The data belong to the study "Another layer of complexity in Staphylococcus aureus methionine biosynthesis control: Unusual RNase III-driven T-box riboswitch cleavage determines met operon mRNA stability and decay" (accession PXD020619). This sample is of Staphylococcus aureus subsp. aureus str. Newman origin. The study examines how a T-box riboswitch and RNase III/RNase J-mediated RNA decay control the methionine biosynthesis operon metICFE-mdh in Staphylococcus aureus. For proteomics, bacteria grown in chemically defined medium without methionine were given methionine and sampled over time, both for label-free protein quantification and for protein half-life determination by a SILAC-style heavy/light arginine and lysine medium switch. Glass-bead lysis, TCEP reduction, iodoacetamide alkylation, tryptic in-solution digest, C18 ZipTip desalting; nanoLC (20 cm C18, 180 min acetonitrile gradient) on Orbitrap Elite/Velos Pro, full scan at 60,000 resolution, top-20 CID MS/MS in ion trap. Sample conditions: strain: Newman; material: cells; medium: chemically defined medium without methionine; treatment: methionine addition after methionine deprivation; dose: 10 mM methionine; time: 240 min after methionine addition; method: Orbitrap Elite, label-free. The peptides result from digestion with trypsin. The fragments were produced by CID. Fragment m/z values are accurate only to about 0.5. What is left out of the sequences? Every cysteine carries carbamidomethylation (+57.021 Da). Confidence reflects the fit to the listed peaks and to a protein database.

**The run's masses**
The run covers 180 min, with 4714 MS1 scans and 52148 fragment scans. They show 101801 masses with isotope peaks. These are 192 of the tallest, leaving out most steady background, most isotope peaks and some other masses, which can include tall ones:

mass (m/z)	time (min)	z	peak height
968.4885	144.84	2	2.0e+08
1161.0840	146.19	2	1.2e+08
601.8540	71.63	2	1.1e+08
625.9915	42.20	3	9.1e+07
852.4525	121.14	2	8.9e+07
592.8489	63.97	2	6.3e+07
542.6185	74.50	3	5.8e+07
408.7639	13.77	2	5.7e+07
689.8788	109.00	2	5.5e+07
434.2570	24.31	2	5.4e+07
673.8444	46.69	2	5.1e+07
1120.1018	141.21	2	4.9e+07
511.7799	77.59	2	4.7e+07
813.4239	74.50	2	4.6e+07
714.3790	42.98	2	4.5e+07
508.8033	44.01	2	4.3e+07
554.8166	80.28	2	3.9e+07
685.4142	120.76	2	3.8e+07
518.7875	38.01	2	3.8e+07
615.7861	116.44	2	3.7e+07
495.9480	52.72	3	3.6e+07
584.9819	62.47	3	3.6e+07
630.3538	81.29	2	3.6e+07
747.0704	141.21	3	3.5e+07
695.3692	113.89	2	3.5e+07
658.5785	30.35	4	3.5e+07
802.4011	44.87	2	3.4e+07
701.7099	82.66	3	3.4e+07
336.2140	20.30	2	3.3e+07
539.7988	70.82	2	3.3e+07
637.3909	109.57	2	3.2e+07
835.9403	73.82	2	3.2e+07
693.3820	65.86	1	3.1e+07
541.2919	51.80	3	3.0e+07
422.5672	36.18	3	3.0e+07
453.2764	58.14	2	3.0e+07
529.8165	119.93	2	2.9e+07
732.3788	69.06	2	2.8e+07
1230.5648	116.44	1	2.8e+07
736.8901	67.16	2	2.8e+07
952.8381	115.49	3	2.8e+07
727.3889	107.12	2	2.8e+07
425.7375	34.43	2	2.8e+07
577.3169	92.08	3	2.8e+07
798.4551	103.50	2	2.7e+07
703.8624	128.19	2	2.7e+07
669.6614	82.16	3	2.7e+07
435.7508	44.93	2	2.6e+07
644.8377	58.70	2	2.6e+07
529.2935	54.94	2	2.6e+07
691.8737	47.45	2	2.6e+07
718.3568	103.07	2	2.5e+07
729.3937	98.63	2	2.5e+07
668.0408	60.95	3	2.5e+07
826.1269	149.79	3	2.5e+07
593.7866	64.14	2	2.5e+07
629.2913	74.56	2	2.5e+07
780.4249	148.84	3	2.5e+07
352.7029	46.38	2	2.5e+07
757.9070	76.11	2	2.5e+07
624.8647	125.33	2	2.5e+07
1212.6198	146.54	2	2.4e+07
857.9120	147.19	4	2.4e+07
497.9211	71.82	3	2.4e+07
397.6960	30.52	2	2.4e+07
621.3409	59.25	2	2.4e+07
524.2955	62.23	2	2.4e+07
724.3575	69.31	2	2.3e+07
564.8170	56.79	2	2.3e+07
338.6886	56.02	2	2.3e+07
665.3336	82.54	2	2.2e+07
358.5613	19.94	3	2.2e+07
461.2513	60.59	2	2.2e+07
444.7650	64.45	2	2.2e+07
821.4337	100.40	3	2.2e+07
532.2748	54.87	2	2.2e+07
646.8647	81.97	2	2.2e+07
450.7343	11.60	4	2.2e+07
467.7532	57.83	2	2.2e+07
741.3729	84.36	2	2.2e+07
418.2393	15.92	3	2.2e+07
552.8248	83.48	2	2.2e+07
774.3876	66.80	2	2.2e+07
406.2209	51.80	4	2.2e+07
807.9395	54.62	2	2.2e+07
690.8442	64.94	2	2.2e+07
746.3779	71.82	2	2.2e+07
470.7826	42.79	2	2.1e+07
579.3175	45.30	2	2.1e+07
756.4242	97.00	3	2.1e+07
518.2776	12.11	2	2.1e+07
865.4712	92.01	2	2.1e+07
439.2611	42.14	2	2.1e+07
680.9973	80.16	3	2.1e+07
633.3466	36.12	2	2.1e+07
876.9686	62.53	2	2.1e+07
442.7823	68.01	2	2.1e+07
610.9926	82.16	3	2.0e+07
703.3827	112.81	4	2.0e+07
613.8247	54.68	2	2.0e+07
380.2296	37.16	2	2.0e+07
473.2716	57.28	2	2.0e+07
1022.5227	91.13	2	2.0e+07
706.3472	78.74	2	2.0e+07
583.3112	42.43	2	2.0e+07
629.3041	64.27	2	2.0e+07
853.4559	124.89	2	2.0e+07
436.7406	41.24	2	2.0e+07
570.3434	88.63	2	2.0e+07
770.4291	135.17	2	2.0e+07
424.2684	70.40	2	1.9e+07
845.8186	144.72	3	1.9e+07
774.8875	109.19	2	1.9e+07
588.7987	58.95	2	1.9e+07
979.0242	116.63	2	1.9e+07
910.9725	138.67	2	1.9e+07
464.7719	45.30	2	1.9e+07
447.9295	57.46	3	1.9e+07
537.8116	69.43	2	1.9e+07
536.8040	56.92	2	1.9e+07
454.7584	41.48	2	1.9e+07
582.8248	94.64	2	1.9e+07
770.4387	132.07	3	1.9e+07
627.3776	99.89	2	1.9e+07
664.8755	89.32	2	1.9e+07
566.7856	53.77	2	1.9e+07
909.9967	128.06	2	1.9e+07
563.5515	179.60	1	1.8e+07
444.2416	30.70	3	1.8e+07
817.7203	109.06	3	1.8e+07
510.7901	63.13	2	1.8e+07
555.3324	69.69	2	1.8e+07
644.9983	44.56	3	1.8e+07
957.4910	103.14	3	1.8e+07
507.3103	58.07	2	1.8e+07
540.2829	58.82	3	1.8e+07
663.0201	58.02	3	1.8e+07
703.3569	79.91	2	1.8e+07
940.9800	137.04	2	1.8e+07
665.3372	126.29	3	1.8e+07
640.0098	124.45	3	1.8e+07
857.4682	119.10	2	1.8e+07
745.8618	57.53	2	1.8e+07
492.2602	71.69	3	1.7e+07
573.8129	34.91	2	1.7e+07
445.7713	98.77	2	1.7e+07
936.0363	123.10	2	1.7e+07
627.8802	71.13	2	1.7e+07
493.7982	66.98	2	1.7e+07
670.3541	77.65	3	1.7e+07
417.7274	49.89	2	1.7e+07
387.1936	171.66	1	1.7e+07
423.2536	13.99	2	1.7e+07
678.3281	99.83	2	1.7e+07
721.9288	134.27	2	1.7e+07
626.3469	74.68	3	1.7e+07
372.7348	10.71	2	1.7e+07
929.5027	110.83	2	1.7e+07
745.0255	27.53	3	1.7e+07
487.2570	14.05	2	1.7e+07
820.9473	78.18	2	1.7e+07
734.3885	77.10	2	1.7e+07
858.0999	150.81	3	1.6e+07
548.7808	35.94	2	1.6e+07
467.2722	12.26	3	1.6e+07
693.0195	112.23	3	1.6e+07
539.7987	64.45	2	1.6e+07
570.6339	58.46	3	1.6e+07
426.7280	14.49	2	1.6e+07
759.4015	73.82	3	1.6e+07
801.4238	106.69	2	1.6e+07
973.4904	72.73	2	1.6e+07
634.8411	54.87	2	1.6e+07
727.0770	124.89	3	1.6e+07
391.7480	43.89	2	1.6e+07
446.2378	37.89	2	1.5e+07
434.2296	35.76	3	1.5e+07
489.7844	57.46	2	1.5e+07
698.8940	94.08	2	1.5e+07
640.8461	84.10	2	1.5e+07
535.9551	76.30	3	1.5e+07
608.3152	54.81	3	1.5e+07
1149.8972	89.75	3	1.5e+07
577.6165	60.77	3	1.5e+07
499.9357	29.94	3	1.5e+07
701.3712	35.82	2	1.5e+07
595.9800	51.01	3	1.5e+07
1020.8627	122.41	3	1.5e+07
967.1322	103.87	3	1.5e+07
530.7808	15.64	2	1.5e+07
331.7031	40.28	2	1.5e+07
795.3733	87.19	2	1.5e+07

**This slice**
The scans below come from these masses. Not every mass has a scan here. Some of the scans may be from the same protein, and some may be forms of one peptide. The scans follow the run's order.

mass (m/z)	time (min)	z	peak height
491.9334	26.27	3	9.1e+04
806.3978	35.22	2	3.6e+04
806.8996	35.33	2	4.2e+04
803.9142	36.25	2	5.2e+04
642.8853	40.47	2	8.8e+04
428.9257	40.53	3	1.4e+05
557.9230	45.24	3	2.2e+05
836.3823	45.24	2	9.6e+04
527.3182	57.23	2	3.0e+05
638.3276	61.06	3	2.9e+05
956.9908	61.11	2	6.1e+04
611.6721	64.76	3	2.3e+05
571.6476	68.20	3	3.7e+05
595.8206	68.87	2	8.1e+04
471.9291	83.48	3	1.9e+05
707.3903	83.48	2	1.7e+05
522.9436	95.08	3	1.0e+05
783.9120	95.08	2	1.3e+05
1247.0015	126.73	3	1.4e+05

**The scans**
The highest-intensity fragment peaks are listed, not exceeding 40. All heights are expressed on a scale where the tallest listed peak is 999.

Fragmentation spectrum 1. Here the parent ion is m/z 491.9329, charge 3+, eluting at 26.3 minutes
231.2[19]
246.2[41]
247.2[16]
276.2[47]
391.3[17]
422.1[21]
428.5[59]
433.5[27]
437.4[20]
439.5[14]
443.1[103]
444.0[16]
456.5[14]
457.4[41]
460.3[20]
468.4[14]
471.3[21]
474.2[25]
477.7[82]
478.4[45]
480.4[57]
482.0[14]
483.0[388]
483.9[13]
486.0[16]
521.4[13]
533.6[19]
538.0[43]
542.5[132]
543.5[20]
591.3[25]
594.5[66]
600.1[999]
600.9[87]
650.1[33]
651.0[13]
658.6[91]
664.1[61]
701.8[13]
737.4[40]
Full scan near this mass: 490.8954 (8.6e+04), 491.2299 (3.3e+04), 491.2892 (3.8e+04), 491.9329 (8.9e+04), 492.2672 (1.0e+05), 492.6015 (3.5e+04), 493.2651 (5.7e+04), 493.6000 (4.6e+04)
Interpreted peaks: y7++ = 428.5; y8++ +V = 477.7; y9++ +E = 542.5; y10++ +D = 600.1; y11++ +K = 664.1; b2 +FK = 276.2; y11+++ or b8-NH3++ = 443.1
Ranked matches:
#1 FKDEVGQPELRR [0.99]
Protein: Acriflavin resistance protein (NWMN_2162, A0A0H3K9Y3)

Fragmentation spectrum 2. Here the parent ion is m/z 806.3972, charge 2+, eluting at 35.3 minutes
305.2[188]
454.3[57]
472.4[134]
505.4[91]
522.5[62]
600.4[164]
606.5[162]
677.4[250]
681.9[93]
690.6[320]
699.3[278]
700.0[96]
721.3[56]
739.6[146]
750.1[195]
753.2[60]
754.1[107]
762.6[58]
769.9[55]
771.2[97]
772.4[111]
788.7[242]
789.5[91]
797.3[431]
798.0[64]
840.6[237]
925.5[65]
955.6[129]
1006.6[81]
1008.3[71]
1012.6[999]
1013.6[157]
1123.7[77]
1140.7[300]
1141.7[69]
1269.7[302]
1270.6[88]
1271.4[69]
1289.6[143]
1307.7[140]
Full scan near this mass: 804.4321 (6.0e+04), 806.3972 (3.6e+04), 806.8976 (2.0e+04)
Interpreted peaks: y3 +SAK = 305.2; y5 +TV = 505.4; y6 +T = 606.5; y7 +A = 677.4; y8 +Y = 840.6; y9 +D = 955.6; y10 +G = 1012.6; y11 +Q = 1140.7; y12 +E = 1269.7; y14++ +TQ = 750.1; b4 = 472.4; b5 +Q = 600.4; b7 +GD = 772.4; b9 +YA = 1006.6; b12 +TTV = 1307.7; y11-NH3 = 1123.7; y13-H2O++ = 690.6; b4-H2O = 454.3; prec-H2O++ = 797.3; y10 isotope = 1013.6; y11 isotope = 1141.7; y12 isotope = 1270.6
Ranked matches:
#1 LTQEQGDYATTVSAK [0.99]
Protein: Acriflavin resistance protein (NWMN_2162, A0A0H3K9Y3)

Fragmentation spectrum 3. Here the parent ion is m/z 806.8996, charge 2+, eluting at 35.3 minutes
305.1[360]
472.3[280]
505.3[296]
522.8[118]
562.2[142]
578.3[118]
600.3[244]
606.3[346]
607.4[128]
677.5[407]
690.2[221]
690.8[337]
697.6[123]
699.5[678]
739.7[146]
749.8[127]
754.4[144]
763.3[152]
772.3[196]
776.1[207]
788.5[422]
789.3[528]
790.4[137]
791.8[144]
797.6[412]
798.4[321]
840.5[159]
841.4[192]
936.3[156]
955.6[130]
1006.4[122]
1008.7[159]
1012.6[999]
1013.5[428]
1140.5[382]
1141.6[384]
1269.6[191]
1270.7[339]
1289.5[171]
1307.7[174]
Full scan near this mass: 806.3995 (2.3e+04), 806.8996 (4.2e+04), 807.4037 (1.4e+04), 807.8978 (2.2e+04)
Interpreted peaks: y3 +SAK = 305.1; y5 +TV = 505.3; y6 +T = 606.3; y7 +A = 677.5; y8 +Y = 840.5; y9 +D = 955.6; y10 +G = 1012.6; y11 +Q = 1140.5; y12 +E = 1269.6; y13++ +Q = 699.5; y14++ +T = 749.8; b4 = 472.3; b5 +Q = 600.3; b7 +GD = 772.3; b9 +YA = 1006.4; b12 +TTV = 1307.7; b7-H2O = 754.4; b12-H2O = 1289.5; prec-H2O++ = 797.6; y6 isotope = 607.4; y10 isotope = 1013.5
Ranked matches:
#1 LTQEQGDYATTVSAK picked at isotope +1 [0.99]
Protein: Acriflavin resistance protein (NWMN_2162, A0A0H3K9Y3)

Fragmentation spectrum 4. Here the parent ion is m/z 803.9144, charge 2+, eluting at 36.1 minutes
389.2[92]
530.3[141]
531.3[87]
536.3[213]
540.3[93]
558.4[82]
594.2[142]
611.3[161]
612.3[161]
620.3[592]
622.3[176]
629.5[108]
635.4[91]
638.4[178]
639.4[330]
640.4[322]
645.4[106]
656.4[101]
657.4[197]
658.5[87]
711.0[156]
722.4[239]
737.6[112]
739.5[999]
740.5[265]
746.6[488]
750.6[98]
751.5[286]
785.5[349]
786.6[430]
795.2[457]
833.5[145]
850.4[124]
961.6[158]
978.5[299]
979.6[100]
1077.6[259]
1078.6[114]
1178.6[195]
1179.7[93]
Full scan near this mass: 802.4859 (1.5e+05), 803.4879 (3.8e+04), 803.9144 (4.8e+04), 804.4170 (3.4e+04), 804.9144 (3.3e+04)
Interpreted peaks: y3 +NKK = 389.2; y4 +F = 536.3; y5 +V = 635.4; y6 +S = 722.4; y7 +Q = 850.4; y8 +Q = 978.5; y9 +V = 1077.6; y10 +T = 1178.6; y12++ +NQ = 711.0; y13++ +A = 746.6; b5 = 530.3; y7-NH3 = 833.5; b6-H2O = 611.3; b6-NH3 = 612.3; prec-H2O++ = 795.2; y8 isotope = 979.6; y9 isotope = 1078.6; y10 isotope = 1179.7
Ranked matches:
#1 DANQTVQQSVFNKK [0.99]
Protein: Putative hemin transport system permease protein HrtB (NWMN_0250, A0A0H3K6N2)

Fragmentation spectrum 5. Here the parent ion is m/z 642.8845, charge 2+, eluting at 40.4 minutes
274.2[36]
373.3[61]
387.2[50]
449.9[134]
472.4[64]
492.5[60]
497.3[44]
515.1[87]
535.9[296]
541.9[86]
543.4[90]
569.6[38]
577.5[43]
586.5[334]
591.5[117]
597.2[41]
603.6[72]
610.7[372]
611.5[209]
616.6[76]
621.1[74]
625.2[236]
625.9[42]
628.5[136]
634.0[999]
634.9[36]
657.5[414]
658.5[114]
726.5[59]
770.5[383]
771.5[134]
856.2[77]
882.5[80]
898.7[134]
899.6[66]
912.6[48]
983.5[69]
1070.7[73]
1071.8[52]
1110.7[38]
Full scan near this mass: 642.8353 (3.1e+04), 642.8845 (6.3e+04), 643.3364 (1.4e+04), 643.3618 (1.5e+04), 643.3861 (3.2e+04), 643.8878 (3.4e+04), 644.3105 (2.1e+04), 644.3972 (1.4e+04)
Interpreted peaks: y2 +VR = 274.2; y3 +V = 373.3; y4 +V = 472.4; y5 +A = 543.4; y6 +N = 657.5; y7 +I = 770.5; y8 +K = 898.7; y8++ = 449.9; y10 +GD = 1070.7; y10++ = 535.9; y11++ +T = 586.5; b4 = 387.2; b6 +KI = 628.5; b9 +NAV = 912.6; b11 +VV = 1110.7; y11-H2O++ = 577.5; b5-H2O = 497.3; a10 = 983.5; prec-H2O++ = 634.0; y6 isotope = 658.5; y7 isotope = 771.5; y8 isotope = 899.6; y10 isotope = 1071.8
Ranked matches:
#1 LTGDKINAVVVR [0.99]
Protein: Putative hemin transport system permease protein HrtB (NWMN_0250, A0A0H3K6N2)

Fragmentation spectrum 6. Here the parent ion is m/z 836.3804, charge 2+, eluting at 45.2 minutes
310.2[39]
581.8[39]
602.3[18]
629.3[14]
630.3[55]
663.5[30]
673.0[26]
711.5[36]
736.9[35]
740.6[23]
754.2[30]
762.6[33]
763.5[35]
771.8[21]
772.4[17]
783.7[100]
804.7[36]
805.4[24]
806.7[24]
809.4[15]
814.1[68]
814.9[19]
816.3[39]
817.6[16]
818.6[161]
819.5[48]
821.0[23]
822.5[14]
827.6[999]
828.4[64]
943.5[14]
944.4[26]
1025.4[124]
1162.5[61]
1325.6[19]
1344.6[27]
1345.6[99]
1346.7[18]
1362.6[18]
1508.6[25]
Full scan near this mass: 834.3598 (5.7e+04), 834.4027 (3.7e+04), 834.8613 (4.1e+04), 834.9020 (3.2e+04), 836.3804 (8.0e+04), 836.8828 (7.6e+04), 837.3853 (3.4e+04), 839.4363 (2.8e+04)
Interpreted peaks: y2 +YK = 310.2; y6 = 711.5; y8 +WQ = 1025.4; y10 +YH = 1325.6; y10++ = 663.5; y11++ +F = 736.9; b11 = 1362.6; b5-H2O = 629.3; b5-NH3 = 630.3; b6-NH3 = 816.3; b7-NH3 = 944.4; b11-H2O = 1344.6; b11-NH3 = 1345.6; b12-NH3 = 1508.6; a6 = 805.4; prec-H2O++ = 827.6; b11-NH3 isotope = 1346.7
Ranked matches:
#1 QAFYHWQNSAEYK [0.99]
Protein: Signal transduction protein TRAP (NWMN_2507, A0A0H3KFA0)

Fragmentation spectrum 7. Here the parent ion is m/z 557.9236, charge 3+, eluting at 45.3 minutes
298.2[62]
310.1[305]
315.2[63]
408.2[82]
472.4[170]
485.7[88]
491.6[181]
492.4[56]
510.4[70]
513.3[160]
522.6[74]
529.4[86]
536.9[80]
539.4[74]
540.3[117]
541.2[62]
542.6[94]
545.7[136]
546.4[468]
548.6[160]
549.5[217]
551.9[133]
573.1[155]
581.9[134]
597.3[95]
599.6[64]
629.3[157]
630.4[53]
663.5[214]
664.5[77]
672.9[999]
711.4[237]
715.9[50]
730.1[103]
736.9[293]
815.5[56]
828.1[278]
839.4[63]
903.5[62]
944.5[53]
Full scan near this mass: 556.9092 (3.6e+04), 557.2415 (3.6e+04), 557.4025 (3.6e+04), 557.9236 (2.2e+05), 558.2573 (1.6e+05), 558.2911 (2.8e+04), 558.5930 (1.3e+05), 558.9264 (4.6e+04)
The same neutral mass as scan 6, in a different charge state and at about the same time. Recurring here: that scan's y2, y6, y10++ and y11++.
Interpreted peaks: y2 +YK = 310.1; y5 +SAE = 597.3; y6 +N = 711.4; y7 +Q = 839.4; y8++ +W = 513.3; y10++ +YH = 663.5; y11++ +F = 736.9; y11+++ = 491.6; b5-H2O = 629.3; b6-H2O = 815.5; b6-H2O++ = 408.2; b7-NH3 = 944.5; b7-H2O++ = 472.4; b8-H2O++ = 529.4; b11-H2O++ = 672.9; y9++ or b9++ = 581.9; prec-H2O+++ = 551.9
Ranked matches:
#1 QAFYHWQNSAEYK [0.99]
Protein: Signal transduction protein TRAP (NWMN_2507, A0A0H3KFA0)

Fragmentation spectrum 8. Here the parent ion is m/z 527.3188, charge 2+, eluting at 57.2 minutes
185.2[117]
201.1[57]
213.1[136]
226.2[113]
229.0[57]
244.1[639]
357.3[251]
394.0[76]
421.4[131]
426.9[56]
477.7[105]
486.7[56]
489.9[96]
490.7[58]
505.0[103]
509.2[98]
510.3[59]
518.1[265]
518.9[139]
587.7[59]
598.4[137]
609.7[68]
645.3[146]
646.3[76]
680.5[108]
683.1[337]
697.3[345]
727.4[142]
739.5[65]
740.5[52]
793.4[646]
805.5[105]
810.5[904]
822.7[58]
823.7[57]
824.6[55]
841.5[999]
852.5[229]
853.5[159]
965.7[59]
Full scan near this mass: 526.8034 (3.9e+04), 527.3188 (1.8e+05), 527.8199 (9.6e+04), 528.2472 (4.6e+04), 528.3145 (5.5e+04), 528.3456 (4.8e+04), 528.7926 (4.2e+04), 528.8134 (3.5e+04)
Interpreted peaks: y2 +PK = 244.1; y3 +I = 357.3; y5 +QL = 598.4; y6 +E = 727.4; y7 +N = 841.5; y7++ = 421.4; y8++ +L = 477.7; b2 +VL = 213.1; b6 = 697.3; b7 +I = 810.5; y2-H2O = 226.2; a2 = 185.2
Ranked matches:
#1 VLNEQLIPK [0.99]
Protein: Acriflavin resistance protein (NWMN_2162, A0A0H3K9Y3)

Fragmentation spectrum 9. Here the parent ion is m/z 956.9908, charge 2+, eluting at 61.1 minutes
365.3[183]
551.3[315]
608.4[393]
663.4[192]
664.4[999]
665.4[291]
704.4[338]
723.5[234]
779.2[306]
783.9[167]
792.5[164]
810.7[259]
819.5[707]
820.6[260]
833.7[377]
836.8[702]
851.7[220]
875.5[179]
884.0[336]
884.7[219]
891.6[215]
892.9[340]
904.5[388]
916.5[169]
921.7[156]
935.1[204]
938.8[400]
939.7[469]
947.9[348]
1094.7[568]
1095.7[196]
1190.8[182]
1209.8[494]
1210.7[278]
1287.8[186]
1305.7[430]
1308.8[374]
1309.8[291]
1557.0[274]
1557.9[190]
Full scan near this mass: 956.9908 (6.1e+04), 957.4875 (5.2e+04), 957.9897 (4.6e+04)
Interpreted peaks: y5 = 608.4; y6 +D = 723.5; y7 +K = 851.7; y9 +EN = 1094.7; y10 +D = 1209.8; y11 +V = 1308.8; y13 +TF = 1557.0; y13++ = 779.2; y14++ +D = 836.8; y15++ +I = 892.9; b6 = 704.4; b7 +D = 819.5; b10 +ENK = 1190.8; b11 +D = 1305.7; b13++ +FN = 783.9; b14++ +V = 833.7; b11-H2O = 1287.8; b15++ or y15-H2O++ = 884.0; prec-H2O++ = 947.9; b7 isotope = 820.6; y9 isotope = 1095.7; y10 isotope = 1210.7; y11 isotope = 1309.8; y13 isotope = 1557.9
Ranked matches:
#1 KIDTFVDENKDFNVTK [0.99]
Protein: Acriflavin resistance protein (NWMN_2162, A0A0H3K9Y3)

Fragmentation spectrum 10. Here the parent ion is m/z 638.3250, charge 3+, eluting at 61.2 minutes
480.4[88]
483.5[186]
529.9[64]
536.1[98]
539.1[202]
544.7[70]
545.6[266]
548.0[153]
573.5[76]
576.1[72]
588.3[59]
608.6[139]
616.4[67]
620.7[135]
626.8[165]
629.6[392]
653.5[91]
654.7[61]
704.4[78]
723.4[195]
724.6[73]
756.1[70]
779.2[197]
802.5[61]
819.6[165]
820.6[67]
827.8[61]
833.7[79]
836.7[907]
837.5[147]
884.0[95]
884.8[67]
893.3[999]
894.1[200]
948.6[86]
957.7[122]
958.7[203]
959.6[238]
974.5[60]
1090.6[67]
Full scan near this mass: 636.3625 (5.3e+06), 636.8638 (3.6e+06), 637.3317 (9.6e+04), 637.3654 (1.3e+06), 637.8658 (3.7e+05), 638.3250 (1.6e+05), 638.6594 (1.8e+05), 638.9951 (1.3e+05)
The same neutral mass as scan 9, in a different charge state and at about the same time. Recurring here: that scan's b6, b7, y6, y13++, y14++ and y15++.
Interpreted peaks: y6 = 723.4; y8++ +NK = 483.5; y9++ +E = 548.0; y13++ = 779.2; y14++ +D = 836.7; y15++ +I = 893.3; b6 = 704.4; b7 +D = 819.6; b8 +E = 948.6; b11++ +NKD = 653.5; b7-NH3 = 802.5; b15++ or y15-H2O++ = 884.0; y6 isotope = 724.6; b7 isotope = 820.6
Ranked matches:
#1 KIDTFVDENKDFNVTK [0.99]
Protein: Acriflavin resistance protein (NWMN_2162, A0A0H3K9Y3)

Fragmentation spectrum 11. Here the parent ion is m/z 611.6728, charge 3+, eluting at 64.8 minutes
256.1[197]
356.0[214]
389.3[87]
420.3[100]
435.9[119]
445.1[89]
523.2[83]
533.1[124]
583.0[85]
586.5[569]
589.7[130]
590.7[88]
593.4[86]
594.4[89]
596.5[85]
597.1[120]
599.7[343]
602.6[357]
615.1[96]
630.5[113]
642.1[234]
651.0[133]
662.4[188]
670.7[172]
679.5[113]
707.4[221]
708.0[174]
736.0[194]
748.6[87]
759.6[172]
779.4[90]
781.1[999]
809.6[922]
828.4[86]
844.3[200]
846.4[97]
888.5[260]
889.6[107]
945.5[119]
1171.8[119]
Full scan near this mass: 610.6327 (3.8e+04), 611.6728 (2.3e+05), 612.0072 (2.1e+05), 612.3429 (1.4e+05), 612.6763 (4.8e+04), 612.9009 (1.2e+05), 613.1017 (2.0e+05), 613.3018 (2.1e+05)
Interpreted peaks: no ion series assigned
Ranked matches: no peptide assigned

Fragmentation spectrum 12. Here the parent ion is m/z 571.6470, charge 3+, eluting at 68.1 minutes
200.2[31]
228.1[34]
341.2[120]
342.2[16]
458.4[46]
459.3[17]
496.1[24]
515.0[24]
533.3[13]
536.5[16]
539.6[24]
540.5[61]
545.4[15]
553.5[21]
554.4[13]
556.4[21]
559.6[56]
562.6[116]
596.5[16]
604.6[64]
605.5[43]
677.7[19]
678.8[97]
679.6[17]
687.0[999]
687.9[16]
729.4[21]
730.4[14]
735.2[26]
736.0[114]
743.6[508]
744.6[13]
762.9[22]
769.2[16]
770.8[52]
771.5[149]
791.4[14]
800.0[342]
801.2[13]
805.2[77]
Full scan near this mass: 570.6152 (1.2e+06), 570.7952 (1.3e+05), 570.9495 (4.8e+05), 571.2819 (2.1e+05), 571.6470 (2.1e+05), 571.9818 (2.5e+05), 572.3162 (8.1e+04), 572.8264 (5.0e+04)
Interpreted peaks: no ion series assigned
Ranked matches: not identified

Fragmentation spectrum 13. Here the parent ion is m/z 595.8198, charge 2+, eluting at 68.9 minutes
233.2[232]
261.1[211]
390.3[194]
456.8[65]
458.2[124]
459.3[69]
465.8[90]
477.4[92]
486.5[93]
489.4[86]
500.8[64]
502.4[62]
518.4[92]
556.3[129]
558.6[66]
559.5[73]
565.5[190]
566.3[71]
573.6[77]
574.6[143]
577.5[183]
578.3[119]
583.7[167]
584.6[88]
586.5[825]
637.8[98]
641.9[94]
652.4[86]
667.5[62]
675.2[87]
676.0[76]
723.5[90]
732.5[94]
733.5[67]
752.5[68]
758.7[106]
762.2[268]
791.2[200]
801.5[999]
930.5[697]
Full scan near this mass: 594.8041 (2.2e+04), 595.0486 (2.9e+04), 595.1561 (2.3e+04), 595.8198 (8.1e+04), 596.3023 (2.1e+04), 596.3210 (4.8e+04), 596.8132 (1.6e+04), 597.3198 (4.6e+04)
Interpreted peaks: y4 = 518.4; y7 +PSV = 801.5; y8 +E = 930.5; y8++ = 465.8; b2 +FI = 261.1; b3 +E = 390.3; y8-H2O++ = 456.8; b5-H2O = 556.3; a2 = 233.2; prec-H2O++ = 586.5
Ranked matches:
#1 FIEPSVEEIK [0.65]
Protein: Phosphoribosylformylglycinamidine synthase subunit PurL (purL, A6QFS7), if the peptide is right

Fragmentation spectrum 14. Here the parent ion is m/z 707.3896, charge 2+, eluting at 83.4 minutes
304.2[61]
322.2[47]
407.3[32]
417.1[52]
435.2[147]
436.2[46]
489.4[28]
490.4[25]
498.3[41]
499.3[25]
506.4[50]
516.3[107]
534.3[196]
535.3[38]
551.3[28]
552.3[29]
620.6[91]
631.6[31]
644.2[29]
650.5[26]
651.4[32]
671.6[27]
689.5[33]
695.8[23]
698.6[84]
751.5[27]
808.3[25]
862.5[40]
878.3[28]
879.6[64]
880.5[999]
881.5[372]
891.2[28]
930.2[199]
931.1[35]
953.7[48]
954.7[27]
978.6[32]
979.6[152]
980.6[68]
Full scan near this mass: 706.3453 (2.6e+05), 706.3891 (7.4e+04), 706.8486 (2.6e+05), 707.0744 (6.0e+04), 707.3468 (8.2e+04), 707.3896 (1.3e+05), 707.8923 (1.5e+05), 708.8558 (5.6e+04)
Interpreted peaks: y8 = 880.5; y9 +V = 979.6; y11++ +FL = 620.6; b3 +SSF = 322.2; b4 +L = 435.2; b5 +V = 534.3; y8-H2O = 862.5; b3-H2O = 304.2; b5-H2O = 516.3; a4 = 407.3; a5 = 506.4; prec-H2O++ = 698.6; b4 isotope = 436.2; b5 isotope = 535.3; y8 isotope = 881.5; y9 isotope = 980.6
Ranked matches:
#1 SSFLVPSLIEGHK [0.90]
Protein: Putative hemin transport system permease protein HrtB (NWMN_0250, A0A0H3K6N2)

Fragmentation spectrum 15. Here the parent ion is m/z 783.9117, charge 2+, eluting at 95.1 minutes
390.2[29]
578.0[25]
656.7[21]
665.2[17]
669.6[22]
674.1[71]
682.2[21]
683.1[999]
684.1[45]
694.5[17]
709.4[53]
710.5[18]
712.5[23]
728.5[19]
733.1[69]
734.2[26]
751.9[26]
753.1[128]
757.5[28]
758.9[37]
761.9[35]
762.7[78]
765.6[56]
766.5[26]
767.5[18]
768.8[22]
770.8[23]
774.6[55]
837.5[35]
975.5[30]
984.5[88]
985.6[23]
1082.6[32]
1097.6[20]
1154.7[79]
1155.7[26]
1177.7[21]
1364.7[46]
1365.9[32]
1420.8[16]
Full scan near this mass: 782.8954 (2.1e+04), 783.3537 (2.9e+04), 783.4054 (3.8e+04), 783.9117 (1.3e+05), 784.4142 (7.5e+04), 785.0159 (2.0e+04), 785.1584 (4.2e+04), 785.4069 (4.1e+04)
Interpreted peaks: y3 +KDK = 390.2; y6 +FGD = 709.4; y7 +Q = 837.5; y8 +F = 984.5; y9 +L = 1097.6; y10 +G = 1154.7; y10++ = 578.0; y12 +PL = 1364.7; y12++ = 683.1; b11 = 1177.7; b13 +KD = 1420.8; b7-H2O = 712.5; y6 isotope = 710.5; y8 isotope = 985.6; y10 isotope = 1155.7; y12 isotope = 1365.9
Ranked matches:
#1 TTPLGLFQFGDKDK [0.99]
Protein: Acriflavin resistance protein (NWMN_2162, A0A0H3K9Y3)

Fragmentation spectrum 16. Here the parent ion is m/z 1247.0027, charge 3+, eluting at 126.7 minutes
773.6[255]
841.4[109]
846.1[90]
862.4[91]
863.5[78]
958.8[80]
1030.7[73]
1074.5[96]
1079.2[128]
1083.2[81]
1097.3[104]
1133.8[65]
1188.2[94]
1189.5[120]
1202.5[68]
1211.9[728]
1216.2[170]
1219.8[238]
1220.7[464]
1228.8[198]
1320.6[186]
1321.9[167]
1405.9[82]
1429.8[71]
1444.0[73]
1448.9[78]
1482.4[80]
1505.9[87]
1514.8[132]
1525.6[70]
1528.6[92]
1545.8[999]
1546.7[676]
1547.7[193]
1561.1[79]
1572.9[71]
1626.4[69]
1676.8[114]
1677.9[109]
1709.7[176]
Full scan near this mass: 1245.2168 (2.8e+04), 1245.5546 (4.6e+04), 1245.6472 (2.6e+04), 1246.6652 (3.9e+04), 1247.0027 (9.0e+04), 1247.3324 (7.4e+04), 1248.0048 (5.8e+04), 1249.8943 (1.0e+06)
Interpreted peaks: y11 = 1219.8; y12 +T = 1320.6; y14 +GA = 1448.9; y15 +P = 1545.8; y15++ = 773.6; y16 +M = 1676.8; y23++ = 1189.5; y11-NH3 = 1202.5; y15-NH3 = 1528.6; y15 isotope = 1546.7; y16 isotope = 1677.9
Ranked matches:
#1 LKLELLPNVQNPVISVTTTMPGATPQSTQDEISSK picked at isotope +2 [0.20]
#2 LKLELLPNVQN[+0.9840]PVISVTTTMPGATPQSTQDEISSK picked at isotope +1 [0.15]
#3 LKLELLPN[+0.9840]VQNPVISVTTTMPGATPQSTQDEISSK picked at isotope +1 [0.15]
The 1 Da shift has two readings: isotope or deamidation.
Protein: Acriflavin resistance protein (NWMN_2162, A0A0H3K9Y3), if the peptide is right

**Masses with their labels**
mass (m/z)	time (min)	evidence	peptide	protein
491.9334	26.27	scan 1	FKDEVGQPELRR	Acriflavin resistance protein (A0A0H3K9Y3)
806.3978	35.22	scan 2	LTQEQGDYATTVSAK	Acriflavin resistance protein (A0A0H3K9Y3)
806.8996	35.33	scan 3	LTQEQGDYATTVSAK picked at isotope +1	Acriflavin resistance protein (A0A0H3K9Y3)
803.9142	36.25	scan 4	DANQTVQQSVFNKK	Putative hemin transport system permease protein HrtB (A0A0H3K6N2)
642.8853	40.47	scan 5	LTGDKINAVVVR	Putative hemin transport system permease protein HrtB (A0A0H3K6N2)
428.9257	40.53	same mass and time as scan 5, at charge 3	LTGDKINAVVVR	Putative hemin transport system permease protein HrtB (A0A0H3K6N2)
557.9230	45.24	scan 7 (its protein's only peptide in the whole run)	QAFYHWQNSAEYK	Signal transduction protein TRAP (A0A0H3KFA0) (rests on one peptide)
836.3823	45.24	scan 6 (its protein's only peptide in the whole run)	QAFYHWQNSAEYK	Signal transduction protein TRAP (A0A0H3KFA0) (rests on one peptide)
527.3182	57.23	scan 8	VLNEQLIPK	Acriflavin resistance protein (A0A0H3K9Y3)
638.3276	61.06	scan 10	KIDTFVDENKDFNVTK	Acriflavin resistance protein (A0A0H3K9Y3)
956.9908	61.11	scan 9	KIDTFVDENKDFNVTK	Acriflavin resistance protein (A0A0H3K9Y3)
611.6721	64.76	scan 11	unknown	-
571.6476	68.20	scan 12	unknown	-
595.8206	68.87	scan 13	FIEPSVEEIK (uncertain)	purL, if the peptide is right
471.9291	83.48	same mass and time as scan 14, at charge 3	SSFLVPSLIEGHK	Putative hemin transport system permease protein HrtB (A0A0H3K6N2)
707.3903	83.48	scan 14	SSFLVPSLIEGHK	Putative hemin transport system permease protein HrtB (A0A0H3K6N2)
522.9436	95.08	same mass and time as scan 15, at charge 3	TTPLGLFQFGDKDK	Acriflavin resistance protein (A0A0H3K9Y3)
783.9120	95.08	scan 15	TTPLGLFQFGDKDK	Acriflavin resistance protein (A0A0H3K9Y3)
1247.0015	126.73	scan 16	LKLELLPNVQNPVISVTTTMPGATPQSTQDEISSK picked at isotope +2 (only a guess)	Acriflavin resistance protein (A0A0H3K9Y3), if the peptide is right

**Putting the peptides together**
- Scans 1, 2, 3, 8, 9, 10 and 15: 5 peptides of Acriflavin resistance protein (NWMN_2162, A0A0H3K9Y3). These scans cover residues 119-130, 156-164, 213-226, 342-357 and 832-846 of its 1055 residues. Scan 16 may belong here too.
- Scans 4, 5 and 14: 3 peptides of Putative hemin transport system permease protein HrtB (NWMN_0250, A0A0H3K6N2). These scans cover residues 60-73, 109-121 and 185-196 of its 349 residues.